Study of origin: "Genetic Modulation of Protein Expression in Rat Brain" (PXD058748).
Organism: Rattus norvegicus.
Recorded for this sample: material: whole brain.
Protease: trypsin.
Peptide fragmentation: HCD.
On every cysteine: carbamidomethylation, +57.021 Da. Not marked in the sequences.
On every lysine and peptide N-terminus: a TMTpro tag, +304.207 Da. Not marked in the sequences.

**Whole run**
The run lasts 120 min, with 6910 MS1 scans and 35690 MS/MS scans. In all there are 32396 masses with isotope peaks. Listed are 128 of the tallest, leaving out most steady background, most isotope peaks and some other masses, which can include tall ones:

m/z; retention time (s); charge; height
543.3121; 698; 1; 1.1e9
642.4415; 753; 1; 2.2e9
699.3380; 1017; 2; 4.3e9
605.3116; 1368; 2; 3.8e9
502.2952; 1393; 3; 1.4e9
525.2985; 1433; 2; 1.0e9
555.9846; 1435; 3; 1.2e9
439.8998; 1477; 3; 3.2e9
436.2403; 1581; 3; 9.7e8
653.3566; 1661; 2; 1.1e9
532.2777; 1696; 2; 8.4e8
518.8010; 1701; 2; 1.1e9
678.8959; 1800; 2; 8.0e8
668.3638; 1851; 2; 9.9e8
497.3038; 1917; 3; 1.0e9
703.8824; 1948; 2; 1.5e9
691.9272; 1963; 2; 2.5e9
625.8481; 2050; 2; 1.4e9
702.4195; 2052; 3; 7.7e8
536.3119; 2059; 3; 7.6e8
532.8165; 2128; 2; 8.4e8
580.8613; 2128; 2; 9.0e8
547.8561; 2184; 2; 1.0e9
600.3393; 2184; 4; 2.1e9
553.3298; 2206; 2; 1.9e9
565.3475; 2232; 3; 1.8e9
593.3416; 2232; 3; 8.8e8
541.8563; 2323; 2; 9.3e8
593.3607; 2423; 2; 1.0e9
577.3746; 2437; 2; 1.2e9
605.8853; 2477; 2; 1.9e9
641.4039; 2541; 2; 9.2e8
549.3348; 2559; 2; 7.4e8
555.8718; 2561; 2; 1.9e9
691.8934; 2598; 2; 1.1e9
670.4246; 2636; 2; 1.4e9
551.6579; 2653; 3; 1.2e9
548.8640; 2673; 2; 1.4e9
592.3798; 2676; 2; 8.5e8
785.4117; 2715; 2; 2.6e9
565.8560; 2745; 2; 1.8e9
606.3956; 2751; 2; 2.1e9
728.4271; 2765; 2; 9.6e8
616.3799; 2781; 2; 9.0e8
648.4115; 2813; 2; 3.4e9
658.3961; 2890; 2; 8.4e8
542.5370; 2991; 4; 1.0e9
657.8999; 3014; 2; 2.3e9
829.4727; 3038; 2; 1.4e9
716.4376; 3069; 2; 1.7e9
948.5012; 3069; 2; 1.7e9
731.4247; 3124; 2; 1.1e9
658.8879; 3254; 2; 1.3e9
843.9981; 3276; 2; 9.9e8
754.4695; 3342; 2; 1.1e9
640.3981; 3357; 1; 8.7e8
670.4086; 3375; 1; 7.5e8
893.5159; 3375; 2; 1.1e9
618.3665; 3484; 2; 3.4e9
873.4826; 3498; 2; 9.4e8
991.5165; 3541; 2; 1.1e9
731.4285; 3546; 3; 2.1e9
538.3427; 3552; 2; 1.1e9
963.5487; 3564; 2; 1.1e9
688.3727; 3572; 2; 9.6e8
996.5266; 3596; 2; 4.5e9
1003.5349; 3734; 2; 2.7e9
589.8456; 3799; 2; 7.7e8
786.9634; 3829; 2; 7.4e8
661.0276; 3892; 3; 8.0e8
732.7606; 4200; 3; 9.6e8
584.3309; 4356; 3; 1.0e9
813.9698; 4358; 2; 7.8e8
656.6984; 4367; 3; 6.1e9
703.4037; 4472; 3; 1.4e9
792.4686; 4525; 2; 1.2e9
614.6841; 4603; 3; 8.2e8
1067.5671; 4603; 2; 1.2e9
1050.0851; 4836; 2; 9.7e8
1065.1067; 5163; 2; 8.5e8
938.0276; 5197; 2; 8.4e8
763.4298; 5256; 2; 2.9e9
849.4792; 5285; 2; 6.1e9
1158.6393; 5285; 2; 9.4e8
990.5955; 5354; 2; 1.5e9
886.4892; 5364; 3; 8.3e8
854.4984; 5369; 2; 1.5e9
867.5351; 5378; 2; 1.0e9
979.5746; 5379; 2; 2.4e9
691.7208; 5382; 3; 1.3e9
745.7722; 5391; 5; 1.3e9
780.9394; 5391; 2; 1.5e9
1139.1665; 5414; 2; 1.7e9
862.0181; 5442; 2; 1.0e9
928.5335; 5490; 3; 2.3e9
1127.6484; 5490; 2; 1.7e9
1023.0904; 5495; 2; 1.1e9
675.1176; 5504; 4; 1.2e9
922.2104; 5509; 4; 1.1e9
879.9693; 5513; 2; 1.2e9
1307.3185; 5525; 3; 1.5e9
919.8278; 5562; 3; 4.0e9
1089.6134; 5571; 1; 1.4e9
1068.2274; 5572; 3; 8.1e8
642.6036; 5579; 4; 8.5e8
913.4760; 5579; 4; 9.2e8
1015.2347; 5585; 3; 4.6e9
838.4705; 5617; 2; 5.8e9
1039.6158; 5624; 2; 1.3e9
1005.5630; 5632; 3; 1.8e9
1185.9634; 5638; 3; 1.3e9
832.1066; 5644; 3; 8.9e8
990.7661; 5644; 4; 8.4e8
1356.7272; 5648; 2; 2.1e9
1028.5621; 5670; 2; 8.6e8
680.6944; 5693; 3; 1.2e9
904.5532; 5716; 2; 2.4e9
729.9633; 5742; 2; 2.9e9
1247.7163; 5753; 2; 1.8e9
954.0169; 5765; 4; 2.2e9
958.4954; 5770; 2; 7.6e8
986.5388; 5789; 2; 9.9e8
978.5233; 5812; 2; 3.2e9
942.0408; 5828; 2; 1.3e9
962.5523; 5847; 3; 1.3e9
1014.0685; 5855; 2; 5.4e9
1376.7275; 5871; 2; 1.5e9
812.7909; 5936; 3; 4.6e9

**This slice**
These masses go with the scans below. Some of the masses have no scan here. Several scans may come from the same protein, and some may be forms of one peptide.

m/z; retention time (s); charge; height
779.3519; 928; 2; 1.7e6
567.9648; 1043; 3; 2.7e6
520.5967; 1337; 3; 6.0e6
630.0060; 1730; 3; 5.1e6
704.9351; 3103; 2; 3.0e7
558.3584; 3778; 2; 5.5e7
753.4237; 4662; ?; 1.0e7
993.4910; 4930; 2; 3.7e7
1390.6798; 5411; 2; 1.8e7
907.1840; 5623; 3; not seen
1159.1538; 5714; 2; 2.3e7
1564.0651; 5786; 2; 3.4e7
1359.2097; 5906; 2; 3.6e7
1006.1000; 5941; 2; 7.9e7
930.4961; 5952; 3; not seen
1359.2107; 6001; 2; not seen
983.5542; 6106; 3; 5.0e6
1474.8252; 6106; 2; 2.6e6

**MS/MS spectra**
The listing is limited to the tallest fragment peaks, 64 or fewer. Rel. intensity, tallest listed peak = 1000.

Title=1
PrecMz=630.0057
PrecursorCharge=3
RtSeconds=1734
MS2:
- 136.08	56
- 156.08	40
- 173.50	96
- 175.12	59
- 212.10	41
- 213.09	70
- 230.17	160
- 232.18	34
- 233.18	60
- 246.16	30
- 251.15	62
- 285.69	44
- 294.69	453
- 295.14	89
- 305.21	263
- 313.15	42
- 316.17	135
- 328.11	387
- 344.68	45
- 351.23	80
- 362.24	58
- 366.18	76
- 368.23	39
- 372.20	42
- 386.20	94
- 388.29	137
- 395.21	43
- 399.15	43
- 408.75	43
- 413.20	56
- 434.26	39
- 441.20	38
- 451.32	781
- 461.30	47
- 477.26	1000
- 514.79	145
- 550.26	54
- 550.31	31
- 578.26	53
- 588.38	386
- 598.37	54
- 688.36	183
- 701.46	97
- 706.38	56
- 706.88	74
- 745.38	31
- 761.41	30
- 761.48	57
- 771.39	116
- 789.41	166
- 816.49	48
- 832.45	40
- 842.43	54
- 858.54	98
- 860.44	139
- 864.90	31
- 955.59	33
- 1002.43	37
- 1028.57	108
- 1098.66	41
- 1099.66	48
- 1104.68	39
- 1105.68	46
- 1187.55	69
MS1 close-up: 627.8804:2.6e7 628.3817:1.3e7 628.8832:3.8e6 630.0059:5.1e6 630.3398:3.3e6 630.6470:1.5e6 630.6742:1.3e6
Best match: GDPGGTAPDDLHK (99%)
Ion assignments: 212.10 [internal-PGG] | 213.09 [internal-DP] | 251.15 [internal-LH] | 294.69 [y2^2] | 305.21 [intact tag] | 313.15 [internal-PGGT] | 328.11 [internal-PDD] | 351.23 [y3^2] | 362.24 [b1] | 366.18 [internal-DLH] | 399.15 [internal-APDD] | 408.75 [y4^2] | 441.20 [internal-PDDL] | 451.32 [y1] | 477.26 [b2] | 514.79 [y6^2] | 550.31 [y7^2] | 578.26 [internal-PDDLH] | 588.38 [y2] | 688.36 [b5] | 701.46 [y3] | 706.38 [y11^2] | 706.88 [y11^2 iso1] | 761.41 [a6] | 771.39 [b6-H2O] | 789.41 [b6] | 816.49 [y4] | 832.45 [a7] | 842.43 [b7-H2O] | 860.44 [b7] | 1028.57 [y6] | 1187.55 [b10]

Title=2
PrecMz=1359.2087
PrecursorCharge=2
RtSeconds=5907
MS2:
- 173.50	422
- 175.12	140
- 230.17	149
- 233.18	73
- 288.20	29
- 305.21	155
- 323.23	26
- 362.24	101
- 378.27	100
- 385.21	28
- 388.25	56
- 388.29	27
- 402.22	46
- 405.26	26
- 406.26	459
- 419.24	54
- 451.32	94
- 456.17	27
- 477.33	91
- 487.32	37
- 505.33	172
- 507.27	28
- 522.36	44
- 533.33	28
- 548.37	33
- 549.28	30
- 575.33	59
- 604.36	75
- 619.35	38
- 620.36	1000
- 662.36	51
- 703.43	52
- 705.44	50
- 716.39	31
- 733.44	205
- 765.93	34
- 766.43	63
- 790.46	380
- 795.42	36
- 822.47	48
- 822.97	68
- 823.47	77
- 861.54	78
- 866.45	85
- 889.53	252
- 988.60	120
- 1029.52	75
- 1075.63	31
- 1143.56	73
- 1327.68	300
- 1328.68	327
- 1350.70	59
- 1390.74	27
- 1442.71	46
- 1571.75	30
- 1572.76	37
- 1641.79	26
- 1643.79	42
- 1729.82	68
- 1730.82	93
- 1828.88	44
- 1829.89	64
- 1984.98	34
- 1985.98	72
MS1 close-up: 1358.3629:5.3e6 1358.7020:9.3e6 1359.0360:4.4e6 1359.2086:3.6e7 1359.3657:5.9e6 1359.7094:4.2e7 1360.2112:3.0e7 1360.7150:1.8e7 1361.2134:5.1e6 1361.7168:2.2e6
Best match: TVDIGVVSAEDALNYGFSGVMLR (99%)
Ion assignments: 175.12 [y1] | 288.20 [y2] | 305.21 [intact tag] | 378.27 [a1] | 385.21 [internal-VDIG] | 402.22 [y3-NH3] | 406.26 [b1] | 419.24 [y3] | 477.33 [a2] | 487.32 [b2-H2O] | 505.33 [b2] | 575.33 [y5] | 620.36 [b3] | 662.36 [y6] | 705.44 [a4] | 733.44 [b4] | 790.46 [b5] | 861.54 [a6] | 866.45 [y8] | 889.53 [b6] | 988.60 [b7] | 1029.52 [y9] | 1075.63 [b8] | 1143.56 [y10] | 1327.68 [y12] | 1328.68 [y12 iso1] | 1350.70 [p-NH3^2] | 1390.74 [b11] | 1442.71 [y13] | 1571.75 [y14] | 1572.76 [y14 iso1] | 1729.82 [y16] | 1730.82 [y16 iso1] | 1828.88 [y17] | 1829.89 [y17 iso1] | 1984.98 [y19] | 1985.98 [y19 iso1]

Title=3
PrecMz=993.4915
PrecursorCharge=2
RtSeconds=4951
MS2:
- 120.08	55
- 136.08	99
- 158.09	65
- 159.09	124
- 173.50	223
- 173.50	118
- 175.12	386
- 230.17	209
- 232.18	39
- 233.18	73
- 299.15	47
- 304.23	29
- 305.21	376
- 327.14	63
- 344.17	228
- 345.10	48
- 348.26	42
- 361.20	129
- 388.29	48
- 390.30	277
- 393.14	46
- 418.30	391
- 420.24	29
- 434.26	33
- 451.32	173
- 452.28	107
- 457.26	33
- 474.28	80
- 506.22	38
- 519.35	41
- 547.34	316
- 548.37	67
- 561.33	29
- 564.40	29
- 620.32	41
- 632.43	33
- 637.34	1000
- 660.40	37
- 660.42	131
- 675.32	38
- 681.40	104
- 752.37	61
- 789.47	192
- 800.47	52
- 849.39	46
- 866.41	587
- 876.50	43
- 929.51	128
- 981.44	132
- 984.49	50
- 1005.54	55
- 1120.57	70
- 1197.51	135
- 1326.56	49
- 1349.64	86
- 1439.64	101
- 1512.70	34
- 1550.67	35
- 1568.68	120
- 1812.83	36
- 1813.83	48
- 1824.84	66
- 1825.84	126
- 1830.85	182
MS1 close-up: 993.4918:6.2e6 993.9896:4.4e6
Best match: IELESEDNDYLWR (99%)
Ion assignments: 136.08 [immonium Y] | 158.09 [y1-NH3] | 159.09 [immonium W] | 175.12 [y1] | 305.21 [intact tag] | 344.17 [y2-NH3] | 345.10 [internal-DND] | 361.20 [y2] | 390.30 [a1] | 393.14 [internal-NDY] | 418.30 [b1] | 457.26 [y3-NH3] | 474.28 [y3] | 506.22 [internal-NDYL] | 519.35 [a2] | 547.34 [b2] | 620.32 [y4-NH3] | 632.43 [a3] | 637.34 [y4] | 660.42 [b3] | 752.37 [y5] | 789.47 [b4] | 849.39 [y6-NH3] | 866.41 [y6] | 876.50 [b5] | 981.44 [y7] | 984.49 [p-H2O^2] | 1005.54 [b6] | 1120.57 [b7] | 1197.51 [y9] | 1326.56 [y10] | 1349.64 [b9] | 1439.64 [y11] | 1512.70 [b10] | 1550.67 [y12-H2O] | 1568.68 [y12]

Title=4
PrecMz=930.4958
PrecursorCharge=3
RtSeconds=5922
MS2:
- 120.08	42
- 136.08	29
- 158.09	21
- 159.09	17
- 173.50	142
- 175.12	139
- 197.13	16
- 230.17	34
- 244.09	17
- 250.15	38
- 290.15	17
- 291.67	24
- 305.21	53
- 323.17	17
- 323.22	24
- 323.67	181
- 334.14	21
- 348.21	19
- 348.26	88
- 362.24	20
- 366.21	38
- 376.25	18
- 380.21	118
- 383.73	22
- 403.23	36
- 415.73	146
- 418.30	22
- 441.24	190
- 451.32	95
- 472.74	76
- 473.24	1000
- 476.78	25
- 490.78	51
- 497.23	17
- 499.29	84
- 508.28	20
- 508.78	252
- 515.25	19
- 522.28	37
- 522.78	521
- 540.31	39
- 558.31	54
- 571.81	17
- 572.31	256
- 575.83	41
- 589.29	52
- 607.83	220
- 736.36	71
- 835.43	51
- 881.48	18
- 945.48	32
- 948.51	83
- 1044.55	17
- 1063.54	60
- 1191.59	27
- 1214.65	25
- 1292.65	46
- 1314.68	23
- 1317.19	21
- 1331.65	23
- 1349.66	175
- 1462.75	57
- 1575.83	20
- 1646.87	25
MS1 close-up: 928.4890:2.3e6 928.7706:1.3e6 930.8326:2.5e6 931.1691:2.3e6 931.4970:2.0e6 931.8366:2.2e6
Best match: GHM(+15.99)LADVVAIIGTQDIVFGEIDR (99%)
Ion assignments: 120.08 [immonium F] | 158.09 [y1-NH3] | 175.12 [y1] | 244.09 [internal-QD] | 250.15 [b2^2] | 290.15 [y2] | 305.21 [intact tag] | 323.67 [b3^2] | 334.14 [internal-FGE] | 362.24 [b1] | 380.21 [b4^2] | 403.23 [y3] | 415.73 [b5^2] | 473.24 [b6^2] | 499.29 [b2] | 515.25 [y4-NH3] | 522.78 [b7^2] | 572.31 [b8^2] | 589.29 [y5] | 607.83 [b9^2] | 736.36 [y6] | 835.43 [y7] | 881.48 [b6-CH4SO] | 945.48 [b6] | 948.51 [y8] | 1044.55 [b7] | 1063.54 [y9] | 1191.59 [y10] | 1214.65 [b9] | 1292.65 [y11] | 1331.65 [y12-H2O] | 1349.66 [y12] | 1462.75 [y13] | 1575.83 [y14] | 1646.87 [y15]

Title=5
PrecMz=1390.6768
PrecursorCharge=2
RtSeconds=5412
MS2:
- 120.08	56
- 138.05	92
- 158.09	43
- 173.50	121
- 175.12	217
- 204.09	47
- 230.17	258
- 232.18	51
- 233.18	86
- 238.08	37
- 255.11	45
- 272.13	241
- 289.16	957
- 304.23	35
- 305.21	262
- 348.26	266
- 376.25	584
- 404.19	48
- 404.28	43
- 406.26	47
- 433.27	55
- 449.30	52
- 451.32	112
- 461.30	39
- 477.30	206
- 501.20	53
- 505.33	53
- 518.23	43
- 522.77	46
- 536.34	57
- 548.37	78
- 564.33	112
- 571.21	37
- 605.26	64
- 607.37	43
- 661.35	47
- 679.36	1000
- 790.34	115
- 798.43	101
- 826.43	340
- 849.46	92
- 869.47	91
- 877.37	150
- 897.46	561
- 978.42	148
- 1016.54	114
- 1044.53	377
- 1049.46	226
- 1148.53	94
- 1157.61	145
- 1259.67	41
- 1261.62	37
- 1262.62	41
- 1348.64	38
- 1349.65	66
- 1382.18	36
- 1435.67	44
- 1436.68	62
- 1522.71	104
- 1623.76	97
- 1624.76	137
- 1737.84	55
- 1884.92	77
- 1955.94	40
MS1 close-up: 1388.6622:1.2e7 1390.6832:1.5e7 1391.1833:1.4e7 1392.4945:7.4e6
Best match: ATSDFAFITSSSLVATSGQSNDNR (90%)
Ion assignments: 120.08 [immonium F] | 158.09 [y1-NH3] | 175.12 [y1] | 272.13 [y2-NH3] | 289.16 [y2] | 305.21 [intact tag] | 348.26 [a1] | 376.25 [b1] | 404.19 [y3] | 449.30 [a2] | 477.30 [b2] | 501.20 [y4-NH3] | 518.23 [y4] | 536.34 [a3] | 564.33 [b3] | 605.26 [y5] | 661.35 [b4-H2O] | 679.36 [b4] | 790.34 [y7] | 798.43 [a5] | 826.43 [b5] | 869.47 [a6] | 877.37 [y8] | 897.46 [b6] | 978.42 [y9] | 1016.54 [a7] | 1044.53 [b7] | 1049.46 [y10] | 1148.53 [y11] | 1157.61 [b8] | 1261.62 [y12] | 1262.62 [y12 iso1] | 1348.64 [y13] | 1382.18 [p-NH3^2] | 1435.67 [y14] | 1436.68 [y14 iso1] | 1522.71 [y15] | 1623.76 [y16] | 1624.76 [y16 iso1]

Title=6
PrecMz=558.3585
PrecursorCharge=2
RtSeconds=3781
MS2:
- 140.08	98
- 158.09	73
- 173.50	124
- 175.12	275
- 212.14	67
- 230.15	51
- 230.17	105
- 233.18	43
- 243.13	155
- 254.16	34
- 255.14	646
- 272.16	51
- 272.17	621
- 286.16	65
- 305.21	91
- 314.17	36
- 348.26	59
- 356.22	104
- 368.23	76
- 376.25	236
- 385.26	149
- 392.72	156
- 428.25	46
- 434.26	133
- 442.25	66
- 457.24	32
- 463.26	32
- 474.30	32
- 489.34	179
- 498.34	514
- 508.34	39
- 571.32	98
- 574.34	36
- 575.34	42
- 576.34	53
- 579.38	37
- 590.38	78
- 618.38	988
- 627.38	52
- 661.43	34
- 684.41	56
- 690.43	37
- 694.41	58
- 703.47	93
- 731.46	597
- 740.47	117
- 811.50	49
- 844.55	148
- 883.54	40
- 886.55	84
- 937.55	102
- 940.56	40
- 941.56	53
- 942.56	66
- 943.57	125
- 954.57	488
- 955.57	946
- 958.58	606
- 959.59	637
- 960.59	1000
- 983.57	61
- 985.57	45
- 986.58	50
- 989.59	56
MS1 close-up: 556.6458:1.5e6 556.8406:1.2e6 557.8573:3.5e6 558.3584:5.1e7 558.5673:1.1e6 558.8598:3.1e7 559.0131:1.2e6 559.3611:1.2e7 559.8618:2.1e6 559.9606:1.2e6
Best match: ALEIIPR (90%)
Ion assignments: 158.09 [y1-NH3] | 175.12 [y1] | 243.13 [internal-LE] | 254.16 [y2-H2O] | 255.14 [y2-NH3] | 272.17 [y2] | 305.21 [intact tag] | 348.26 [a1] | 356.22 [internal-LEI] | 368.23 [y3-NH3] | 376.25 [b1] | 385.26 [y3] | 489.34 [b2] | 498.34 [y4] | 590.38 [a3] | 618.38 [b3] | 627.38 [y5] | 703.47 [a4] | 731.46 [b4] | 740.47 [y6] | 844.55 [b5]

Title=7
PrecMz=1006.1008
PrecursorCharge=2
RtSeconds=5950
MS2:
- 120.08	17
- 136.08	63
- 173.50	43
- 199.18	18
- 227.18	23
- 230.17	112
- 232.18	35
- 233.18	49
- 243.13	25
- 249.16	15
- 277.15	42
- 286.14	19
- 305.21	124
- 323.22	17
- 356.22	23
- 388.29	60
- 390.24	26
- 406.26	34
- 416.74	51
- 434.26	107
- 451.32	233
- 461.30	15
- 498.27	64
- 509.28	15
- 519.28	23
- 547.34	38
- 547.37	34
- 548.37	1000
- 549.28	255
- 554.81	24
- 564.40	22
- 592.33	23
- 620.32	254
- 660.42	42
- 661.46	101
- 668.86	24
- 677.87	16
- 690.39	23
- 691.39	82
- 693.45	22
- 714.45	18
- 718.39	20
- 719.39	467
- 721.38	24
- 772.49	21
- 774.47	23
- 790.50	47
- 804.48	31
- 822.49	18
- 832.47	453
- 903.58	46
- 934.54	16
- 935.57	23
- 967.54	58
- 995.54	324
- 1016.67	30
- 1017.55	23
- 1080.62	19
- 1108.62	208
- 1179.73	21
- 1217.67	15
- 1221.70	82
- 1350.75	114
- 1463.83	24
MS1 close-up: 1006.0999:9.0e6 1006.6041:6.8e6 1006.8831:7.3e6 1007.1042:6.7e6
Best match: EDAVLYLLEIPK (99%)
Ion assignments: 136.08 [immonium Y] | 199.18 [internal-LL-CO] | 227.18 [internal-LL] | 243.13 [internal-LE] | 249.16 [internal-LY-CO] | 277.15 [internal-LY] | 286.14 [internal-DAV] | 305.21 [intact tag] | 356.22 [internal-LLE] | 390.24 [internal-LYL] | 406.26 [a1] | 434.26 [b1] | 451.32 [y1] | 519.28 [internal-YLLE] | 548.37 [y2] | 549.28 [b2] | 592.33 [a3] | 620.32 [b3] | 661.46 [y3] | 691.39 [a4] | 719.39 [b4] | 772.49 [y4-H2O] | 790.50 [y4] | 804.48 [a5] | 832.47 [b5] | 903.58 [y5] | 967.54 [a6] | 995.54 [b6] | 1016.67 [y6] | 1080.62 [a7] | 1108.62 [b7] | 1179.73 [y7] | 1221.70 [b8] | 1350.75 [b9] | 1463.83 [b10]

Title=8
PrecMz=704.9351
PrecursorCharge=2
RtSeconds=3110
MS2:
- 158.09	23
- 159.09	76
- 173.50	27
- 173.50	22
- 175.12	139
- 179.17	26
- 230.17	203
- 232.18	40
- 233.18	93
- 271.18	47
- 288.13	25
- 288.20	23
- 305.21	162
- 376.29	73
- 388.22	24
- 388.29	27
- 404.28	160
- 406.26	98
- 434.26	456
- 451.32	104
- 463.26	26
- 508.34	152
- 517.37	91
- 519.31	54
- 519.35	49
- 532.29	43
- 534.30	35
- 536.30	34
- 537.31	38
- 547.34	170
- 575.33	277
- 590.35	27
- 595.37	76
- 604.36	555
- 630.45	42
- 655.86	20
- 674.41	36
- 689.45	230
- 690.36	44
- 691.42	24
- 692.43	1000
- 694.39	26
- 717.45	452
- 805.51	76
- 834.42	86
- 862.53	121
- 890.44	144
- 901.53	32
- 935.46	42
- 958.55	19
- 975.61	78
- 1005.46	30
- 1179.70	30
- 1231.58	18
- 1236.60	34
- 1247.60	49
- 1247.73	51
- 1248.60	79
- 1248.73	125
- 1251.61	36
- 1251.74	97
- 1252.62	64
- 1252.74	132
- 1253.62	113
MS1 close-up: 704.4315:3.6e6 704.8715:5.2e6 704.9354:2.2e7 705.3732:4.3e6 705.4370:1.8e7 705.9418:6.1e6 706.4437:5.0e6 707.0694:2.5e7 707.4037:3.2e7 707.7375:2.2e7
Best match: ELGLPSGK (99%)
Ion assignments: 305.21 [intact tag] | 406.26 [a1] | 434.26 [b1] | 451.32 [y1] | 508.34 [y2] | 519.35 [a2] | 547.34 [b2] | 595.37 [y3] | 604.36 [b3] | 674.41 [y4-H2O] | 689.45 [a4] | 692.43 [y4] | 717.45 [b4] | 805.51 [y5] | 862.53 [y6] | 901.53 [b6] | 958.55 [b7] | 975.61 [y7]

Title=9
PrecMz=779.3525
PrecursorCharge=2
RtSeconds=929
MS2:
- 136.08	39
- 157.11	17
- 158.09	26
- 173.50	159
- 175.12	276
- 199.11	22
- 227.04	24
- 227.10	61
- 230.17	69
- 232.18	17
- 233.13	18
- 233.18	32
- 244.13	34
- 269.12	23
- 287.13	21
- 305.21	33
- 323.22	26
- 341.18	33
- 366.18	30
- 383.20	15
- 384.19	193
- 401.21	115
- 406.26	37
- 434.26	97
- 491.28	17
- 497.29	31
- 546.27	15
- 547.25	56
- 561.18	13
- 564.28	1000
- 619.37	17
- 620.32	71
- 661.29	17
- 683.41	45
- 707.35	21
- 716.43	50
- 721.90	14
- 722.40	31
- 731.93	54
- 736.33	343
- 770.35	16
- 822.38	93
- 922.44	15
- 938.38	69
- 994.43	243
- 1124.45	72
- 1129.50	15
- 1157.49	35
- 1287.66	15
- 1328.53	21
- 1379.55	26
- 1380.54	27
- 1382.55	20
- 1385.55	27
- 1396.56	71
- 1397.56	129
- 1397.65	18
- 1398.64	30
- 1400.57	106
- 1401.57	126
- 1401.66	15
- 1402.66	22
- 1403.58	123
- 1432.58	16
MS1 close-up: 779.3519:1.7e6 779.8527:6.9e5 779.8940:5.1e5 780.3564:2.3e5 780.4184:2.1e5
Best match: EGESDGDYPER (99%)
Ion assignments: 136.08 [immonium Y] | 157.11 [y1-H2O] | 158.09 [y1-NH3] | 175.12 [y1] | 199.11 [internal-PE-CO] | 227.10 [internal-PE] | 287.13 [y2-NH3] | 305.21 [intact tag] | 383.20 [y3-H2O] | 384.19 [y3-NH3] | 401.21 [y3] | 406.26 [a1] | 434.26 [b1] | 491.28 [b2] | 546.27 [y4-H2O] | 547.25 [y4-NH3] | 564.28 [y4] | 620.32 [b3] | 661.29 [y5-H2O] | 707.35 [b4] | 736.33 [y6] | 770.35 [p-H2O^2] | 822.38 [b5] | 938.38 [y8] | 994.43 [b7] | 1124.45 [y10] | 1129.50 [a8] | 1157.49 [b8]

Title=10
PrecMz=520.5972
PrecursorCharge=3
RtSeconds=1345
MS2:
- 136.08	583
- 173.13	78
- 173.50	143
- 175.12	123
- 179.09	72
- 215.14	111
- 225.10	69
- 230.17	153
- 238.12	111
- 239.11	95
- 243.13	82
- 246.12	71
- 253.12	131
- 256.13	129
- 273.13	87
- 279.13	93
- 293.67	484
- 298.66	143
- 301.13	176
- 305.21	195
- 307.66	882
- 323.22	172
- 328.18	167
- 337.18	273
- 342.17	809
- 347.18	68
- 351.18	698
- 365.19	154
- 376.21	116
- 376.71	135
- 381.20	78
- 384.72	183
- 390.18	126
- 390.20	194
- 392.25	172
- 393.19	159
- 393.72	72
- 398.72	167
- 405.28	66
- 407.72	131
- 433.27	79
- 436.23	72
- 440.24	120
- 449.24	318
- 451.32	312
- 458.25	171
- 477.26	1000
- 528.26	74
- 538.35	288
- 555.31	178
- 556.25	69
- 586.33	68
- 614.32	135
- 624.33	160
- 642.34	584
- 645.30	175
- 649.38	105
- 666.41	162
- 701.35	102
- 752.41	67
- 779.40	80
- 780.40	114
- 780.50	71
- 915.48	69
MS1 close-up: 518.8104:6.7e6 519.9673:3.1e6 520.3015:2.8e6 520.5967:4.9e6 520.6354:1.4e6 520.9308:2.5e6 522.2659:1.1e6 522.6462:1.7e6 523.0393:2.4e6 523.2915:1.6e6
Best match: GDHSLTPGTHYA (99%)
Ion assignments: 136.08 [immonium Y] | 215.14 [internal-LT] | 225.10 [internal-HS] | 238.12 [internal-TPG-H2O] | 239.11 [internal-TH] | 253.12 [y2] | 256.13 [internal-TPG] | 273.13 [internal-HY-CO] | 298.66 [b3-H2O^2] | 301.13 [internal-HY] | 305.21 [intact tag] | 307.66 [b3^2] | 342.17 [b4-H2O^2] | 351.18 [b4^2] | 390.18 [y3] | 393.19 [internal-PGTH] | 398.72 [b5-H2O^2] | 407.72 [b5^2] | 449.24 [b6-H2O^2] | 458.25 [b6^2] | 477.26 [b2] | 556.25 [internal-PGTHY] | 586.33 [a3] | 614.32 [b3] | 645.30 [y6] | 701.35 [b4] | 915.48 [b6]

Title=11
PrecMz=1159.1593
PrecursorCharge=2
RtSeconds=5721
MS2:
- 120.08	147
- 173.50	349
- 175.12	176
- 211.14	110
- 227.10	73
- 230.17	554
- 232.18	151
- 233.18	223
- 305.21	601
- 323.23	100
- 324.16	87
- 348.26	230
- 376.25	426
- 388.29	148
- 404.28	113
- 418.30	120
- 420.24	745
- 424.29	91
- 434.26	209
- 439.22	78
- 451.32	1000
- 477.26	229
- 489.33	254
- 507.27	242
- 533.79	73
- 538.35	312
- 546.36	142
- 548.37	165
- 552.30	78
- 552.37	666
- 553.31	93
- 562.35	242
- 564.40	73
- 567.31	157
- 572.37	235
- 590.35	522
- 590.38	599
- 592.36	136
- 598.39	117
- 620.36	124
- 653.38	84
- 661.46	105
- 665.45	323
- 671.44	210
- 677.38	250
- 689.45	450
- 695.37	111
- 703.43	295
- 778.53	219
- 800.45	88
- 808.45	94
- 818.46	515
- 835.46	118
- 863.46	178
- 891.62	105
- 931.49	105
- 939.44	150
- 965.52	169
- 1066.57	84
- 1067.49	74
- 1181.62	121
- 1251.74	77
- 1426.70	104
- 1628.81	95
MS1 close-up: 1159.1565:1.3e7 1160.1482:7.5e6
Best match: DGIIDFTSGSELLITK (99%)
Ion assignments: 120.08 [immonium F] | 305.21 [intact tag] | 420.24 [b1] | 451.32 [y1] | 477.26 [b2] | 552.37 [y2] | 562.35 [a3] | 590.35 [b3] | 665.45 [y3] | 703.43 [b4] | 778.53 [y4] | 800.45 [b5-H2O] | 818.46 [b5] | 891.62 [y5] | 965.52 [b6] | 1066.57 [b7] | 1251.74 [y9] | 1426.70 [b11]

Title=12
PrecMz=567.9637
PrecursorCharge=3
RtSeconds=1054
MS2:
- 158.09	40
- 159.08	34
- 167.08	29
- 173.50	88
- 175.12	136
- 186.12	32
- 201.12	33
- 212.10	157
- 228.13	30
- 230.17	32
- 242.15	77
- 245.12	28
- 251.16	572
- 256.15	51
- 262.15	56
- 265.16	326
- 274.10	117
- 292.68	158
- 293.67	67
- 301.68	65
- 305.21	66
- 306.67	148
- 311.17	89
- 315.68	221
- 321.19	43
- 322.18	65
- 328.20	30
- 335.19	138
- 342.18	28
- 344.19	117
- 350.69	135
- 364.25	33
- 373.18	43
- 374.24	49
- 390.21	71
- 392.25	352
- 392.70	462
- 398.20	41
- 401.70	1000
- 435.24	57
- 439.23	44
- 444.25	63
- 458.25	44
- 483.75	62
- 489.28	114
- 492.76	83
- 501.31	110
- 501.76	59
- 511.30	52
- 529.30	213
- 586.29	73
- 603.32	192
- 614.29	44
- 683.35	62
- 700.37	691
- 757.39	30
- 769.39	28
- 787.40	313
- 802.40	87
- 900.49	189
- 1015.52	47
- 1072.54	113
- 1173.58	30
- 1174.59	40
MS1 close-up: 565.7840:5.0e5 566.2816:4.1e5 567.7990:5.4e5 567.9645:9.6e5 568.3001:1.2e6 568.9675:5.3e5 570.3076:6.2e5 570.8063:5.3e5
Best match: SHTGDLSPNVQSR (99%)
Ion assignments: 158.09 [y1-NH3] | 159.08 [internal-TG] | 175.12 [y1] | 201.12 [internal-LS] | 212.10 [internal-PN] | 228.13 [internal-VQ] | 245.12 [y2-NH3] | 256.15 [b2-H2O^2] | 262.15 [y2] | 265.16 [b2^2] | 274.10 [internal-TGD] | 305.21 [intact tag] | 306.67 [b3-H2O^2] | 311.17 [internal-PNV] | 315.68 [b3^2] | 335.19 [b4-H2O^2] | 342.18 [y6-NH3^2] | 344.19 [b4^2] | 350.69 [y6^2] | 364.25 [a1] | 373.18 [y3-NH3] | 390.21 [y3] | 392.25 [b1] | 392.70 [b5-H2O^2] | 398.20 [internal-SPNV] | 401.70 [b5^2] | 439.23 [internal-PNVQ] | 458.25 [b6^2] | 489.28 [y4] | 492.76 [b7-H2O^2] | 501.31 [a2] | 501.76 [b7^2] | 511.30 [b2-H2O] | 529.30 [b2] | 586.29 [y5-NH3] | 603.32 [y5] | 683.35 [y6-NH3] | 700.37 [y6] | 769.39 [y7-H2O] | 787.40 [y7] | 802.40 [b5] | 900.49 [y8] | 1015.52 [y9] | 1072.54 [y10] | 1173.58 [y11] | 1174.59 [y11 iso1]

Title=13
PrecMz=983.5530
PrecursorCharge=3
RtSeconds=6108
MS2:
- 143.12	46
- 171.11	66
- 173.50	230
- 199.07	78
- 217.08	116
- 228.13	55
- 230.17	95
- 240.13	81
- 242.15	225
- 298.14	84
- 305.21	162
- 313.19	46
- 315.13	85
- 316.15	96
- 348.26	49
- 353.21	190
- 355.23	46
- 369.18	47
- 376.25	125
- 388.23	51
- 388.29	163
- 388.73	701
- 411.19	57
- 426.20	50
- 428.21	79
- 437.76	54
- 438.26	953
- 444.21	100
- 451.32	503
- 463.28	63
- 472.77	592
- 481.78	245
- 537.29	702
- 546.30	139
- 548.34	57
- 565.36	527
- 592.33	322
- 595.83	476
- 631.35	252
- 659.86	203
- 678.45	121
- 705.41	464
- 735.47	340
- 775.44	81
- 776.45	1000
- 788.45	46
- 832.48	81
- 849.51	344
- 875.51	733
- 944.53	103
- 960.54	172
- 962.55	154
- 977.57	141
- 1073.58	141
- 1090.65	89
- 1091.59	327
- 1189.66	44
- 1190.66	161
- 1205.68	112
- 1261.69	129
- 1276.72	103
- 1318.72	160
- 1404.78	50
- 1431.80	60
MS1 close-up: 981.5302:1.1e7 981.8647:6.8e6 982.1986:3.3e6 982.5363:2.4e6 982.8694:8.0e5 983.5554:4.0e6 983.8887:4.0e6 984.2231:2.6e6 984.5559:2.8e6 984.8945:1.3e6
Best match: ASELAVSEVAGLLQADLQNGLNK (99%)
Ion assignments: 143.12 [internal-AV-CO] | 171.11 [internal-AV] | 199.07 [internal-SE-H2O] | 217.08 [internal-SE] | 228.13 [internal-LN] | 242.15 [internal-LQ] | 298.14 [internal-VSE-H2O] | 305.21 [intact tag] | 313.19 [internal-LQA] | 315.13 [internal-QAD] | 316.15 [internal-VSE] | 348.26 [a1] | 355.23 [internal-LLQ] | 376.25 [b1] | 428.21 [internal-LQAD] | 451.32 [y1] | 463.28 [b2] | 548.34 [y2-NH3] | 565.36 [y2] | 592.33 [b3] | 678.45 [y3] | 705.41 [b4] | 735.47 [y4] | 776.45 [b5] | 832.48 [y5-NH3] | 849.51 [y5] | 875.51 [b6] | 944.53 [b7-H2O] | 960.54 [y6-NH3] | 962.55 [b7] | 977.57 [y6] | 1073.58 [b8-H2O] | 1090.65 [y7] | 1091.59 [b8] | 1190.66 [b9] | 1205.68 [y8] | 1261.69 [b10] | 1276.72 [y9] | 1318.72 [b11] | 1404.78 [y10] | 1431.80 [b12]

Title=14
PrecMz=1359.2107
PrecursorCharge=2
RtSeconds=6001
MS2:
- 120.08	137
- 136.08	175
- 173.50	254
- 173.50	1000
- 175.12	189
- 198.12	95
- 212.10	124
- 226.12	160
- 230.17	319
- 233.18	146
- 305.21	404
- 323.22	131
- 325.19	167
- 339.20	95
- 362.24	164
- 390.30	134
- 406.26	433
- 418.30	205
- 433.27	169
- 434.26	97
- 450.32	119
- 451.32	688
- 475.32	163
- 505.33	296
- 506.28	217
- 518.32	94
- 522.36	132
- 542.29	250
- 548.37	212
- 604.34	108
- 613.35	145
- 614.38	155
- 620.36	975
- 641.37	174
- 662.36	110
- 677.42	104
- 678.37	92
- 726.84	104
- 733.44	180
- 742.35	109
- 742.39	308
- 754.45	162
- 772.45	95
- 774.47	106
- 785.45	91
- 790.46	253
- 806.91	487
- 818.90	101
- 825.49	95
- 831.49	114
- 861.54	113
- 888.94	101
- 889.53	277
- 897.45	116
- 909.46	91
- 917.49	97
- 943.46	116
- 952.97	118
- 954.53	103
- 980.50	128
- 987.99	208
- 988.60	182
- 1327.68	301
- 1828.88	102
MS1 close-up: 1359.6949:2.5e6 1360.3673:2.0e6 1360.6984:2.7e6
The same precursor as scan 2, but 2 min later. Recurring here: scan 2's b4, b5, b6, b7, y1, y6, y12 and y17.
Best match: TVDIGVVSAEDALNYGFSGVMLR (90%)
Ion assignments: 120.08 [immonium F] | 136.08 [immonium Y] | 175.12 [y1] | 305.21 [intact tag] | 406.26 [b1] | 505.33 [b2] | 620.36 [b3] | 662.36 [y6] | 733.44 [b4] | 772.45 [b5-H2O] | 790.46 [b5] | 861.54 [a6] | 889.53 [b6] | 988.60 [b7] | 1327.68 [y12] | 1828.88 [y17]

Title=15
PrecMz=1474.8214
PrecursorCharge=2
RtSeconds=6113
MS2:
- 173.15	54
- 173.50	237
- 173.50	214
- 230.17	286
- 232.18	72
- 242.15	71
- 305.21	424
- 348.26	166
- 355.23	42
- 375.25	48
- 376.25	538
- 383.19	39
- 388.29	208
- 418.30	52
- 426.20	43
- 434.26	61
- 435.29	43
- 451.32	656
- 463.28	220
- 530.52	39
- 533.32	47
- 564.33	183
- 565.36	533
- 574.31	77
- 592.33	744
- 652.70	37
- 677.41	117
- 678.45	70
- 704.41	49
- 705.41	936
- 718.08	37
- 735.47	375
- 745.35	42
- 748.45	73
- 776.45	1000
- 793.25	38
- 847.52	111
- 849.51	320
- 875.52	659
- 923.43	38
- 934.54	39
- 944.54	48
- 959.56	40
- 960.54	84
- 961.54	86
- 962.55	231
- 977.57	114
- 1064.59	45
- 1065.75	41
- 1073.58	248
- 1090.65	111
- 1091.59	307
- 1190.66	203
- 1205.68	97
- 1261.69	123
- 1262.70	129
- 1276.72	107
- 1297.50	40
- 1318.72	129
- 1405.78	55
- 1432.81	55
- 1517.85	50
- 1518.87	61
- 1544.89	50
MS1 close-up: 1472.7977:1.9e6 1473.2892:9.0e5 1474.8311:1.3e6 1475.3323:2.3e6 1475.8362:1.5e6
The same neutral mass as scan 13, in a different charge state and at about the same time. The peaks in common include that scan's y2, y3, y4, y5, y6, y7, y8 and y9.
Best match: ASELAVSEVAGLLQADLQNGLNK (90%)
Ion assignments: 242.15 [internal-LQ] | 305.21 [intact tag] | 348.26 [a1] | 355.23 [internal-LLQ] | 376.25 [b1] | 435.29 [a2] | 451.32 [y1] | 463.28 [b2] | 564.33 [a3] | 565.36 [y2] | 574.31 [b3-H2O] | 592.33 [b3] | 677.41 [a4] | 678.45 [y3] | 705.41 [b4] | 735.47 [y4] | 748.45 [a5] | 776.45 [b5] | 847.52 [a6] | 849.51 [y5] | 875.52 [b6] | 944.54 [b7-H2O] | 960.54 [y6-NH3] | 961.54 [y6-NH3 iso1] | 962.55 [b7] | 977.57 [y6] | 1073.58 [b8-H2O] | 1090.65 [y7] | 1091.59 [b8] | 1190.66 [b9] | 1205.68 [y8] | 1261.69 [b10] | 1262.70 [b10 iso1] | 1276.72 [y9] | 1318.72 [b11] | 1517.85 [y11] | 1544.89 [b13]

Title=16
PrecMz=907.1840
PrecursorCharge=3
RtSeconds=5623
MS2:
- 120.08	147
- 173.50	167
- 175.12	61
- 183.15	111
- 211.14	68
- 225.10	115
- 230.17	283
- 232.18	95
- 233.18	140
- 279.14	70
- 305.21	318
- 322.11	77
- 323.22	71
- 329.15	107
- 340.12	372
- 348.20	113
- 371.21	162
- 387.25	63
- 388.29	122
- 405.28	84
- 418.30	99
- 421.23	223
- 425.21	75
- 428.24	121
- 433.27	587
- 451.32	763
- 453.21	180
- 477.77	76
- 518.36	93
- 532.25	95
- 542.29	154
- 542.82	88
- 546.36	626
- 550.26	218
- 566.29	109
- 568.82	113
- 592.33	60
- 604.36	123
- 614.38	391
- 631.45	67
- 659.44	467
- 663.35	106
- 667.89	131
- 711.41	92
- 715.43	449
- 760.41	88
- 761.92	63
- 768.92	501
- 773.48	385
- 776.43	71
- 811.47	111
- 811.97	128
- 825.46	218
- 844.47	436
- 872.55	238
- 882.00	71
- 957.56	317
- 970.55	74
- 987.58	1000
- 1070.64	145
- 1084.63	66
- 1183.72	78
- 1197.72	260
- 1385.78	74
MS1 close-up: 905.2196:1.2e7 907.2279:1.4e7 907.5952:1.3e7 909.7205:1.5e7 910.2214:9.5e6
Best match: QLINVDPIHSDLLLETYK (99%)
Ion assignments: 183.15 [internal-PI-CO] | 211.14 [internal-PI] | 225.10 [internal-HS] | 305.21 [intact tag] | 322.11 [internal-HSD-H2O] | 329.15 [internal-NVD] | 340.12 [internal-HSD] | 348.20 [internal-PIH] | 405.28 [a1] | 433.27 [b1] | 451.32 [y1] | 453.21 [internal-IHSD] | 518.36 [a2] | 546.36 [b2] | 550.26 [internal-PIHSD] | 614.38 [y2] | 631.45 [a3] | 659.44 [b3] | 663.35 [internal-PIHSDL] | 667.89 [b9^2] | 711.41 [b10^2] | 715.43 [y3] | 760.41 [b11-NH3^2] | 761.92 [y10^2] | 768.92 [b11^2] | 773.48 [b4] | 825.46 [b12^2] | 844.47 [y4] | 872.55 [b5] | 882.00 [b13^2] | 957.56 [y5] | 970.55 [b6-NH3] | 987.58 [b6] | 1070.64 [y6] | 1084.63 [b7] | 1183.72 [y7] | 1197.72 [b8] | 1385.78 [y9]

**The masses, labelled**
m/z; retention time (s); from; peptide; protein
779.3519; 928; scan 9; EGESDGDYPER; Htatsf1
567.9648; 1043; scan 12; SHTGDLSPNVQSR; Asap1
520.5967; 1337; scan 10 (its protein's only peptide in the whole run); GDHSLTPGTHYA; Orai1 (rests on one peptide)
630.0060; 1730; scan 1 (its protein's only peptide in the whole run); GDPGGTAPDDLHK; Cit (rests on one peptide)
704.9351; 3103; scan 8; ELGLPSGK; Plcb4
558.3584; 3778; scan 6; ALEIIPR; Cct7
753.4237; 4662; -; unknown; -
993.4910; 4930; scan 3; IELESEDNDYLWR; Slc4a4 (or a close relative)
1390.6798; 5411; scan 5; ATSDFAFITSSSLVATSGQSNDNR; Dmxl2
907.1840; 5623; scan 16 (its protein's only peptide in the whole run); QLINVDPIHSDLLLETYK; Ptprc (rests on one peptide)
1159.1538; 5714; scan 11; DGIIDFTSGSELLITK; Myo1c
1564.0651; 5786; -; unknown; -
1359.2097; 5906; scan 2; TVDIGVVSAEDALNYGFSGVMLR; Ndufs2
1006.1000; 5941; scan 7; EDAVLYLLEIPK; Tjp2
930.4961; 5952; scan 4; GHM(+15.99)LADVVAIIGTQDIVFGEIDR; Ndufs2
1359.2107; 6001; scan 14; TVDIGVVSAEDALNYGFSGVMLR; Ndufs2
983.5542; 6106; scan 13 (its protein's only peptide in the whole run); ASELAVSEVAGLLQADLQNGLNK; Atp2c1 (rests on one peptide)
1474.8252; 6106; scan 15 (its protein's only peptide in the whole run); ASELAVSEVAGLLQADLQNGLNK; Atp2c1 (rests on one peptide)

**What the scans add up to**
- Scans 2, 4 and 14: 2 peptides of NADH dehydrogenase [ubiquinone] iron-sulfur protein 2, mitochondrial (Ndufs2, Q641Y2). These scans cover residues 272-294 and 441-463 of its 463 residues.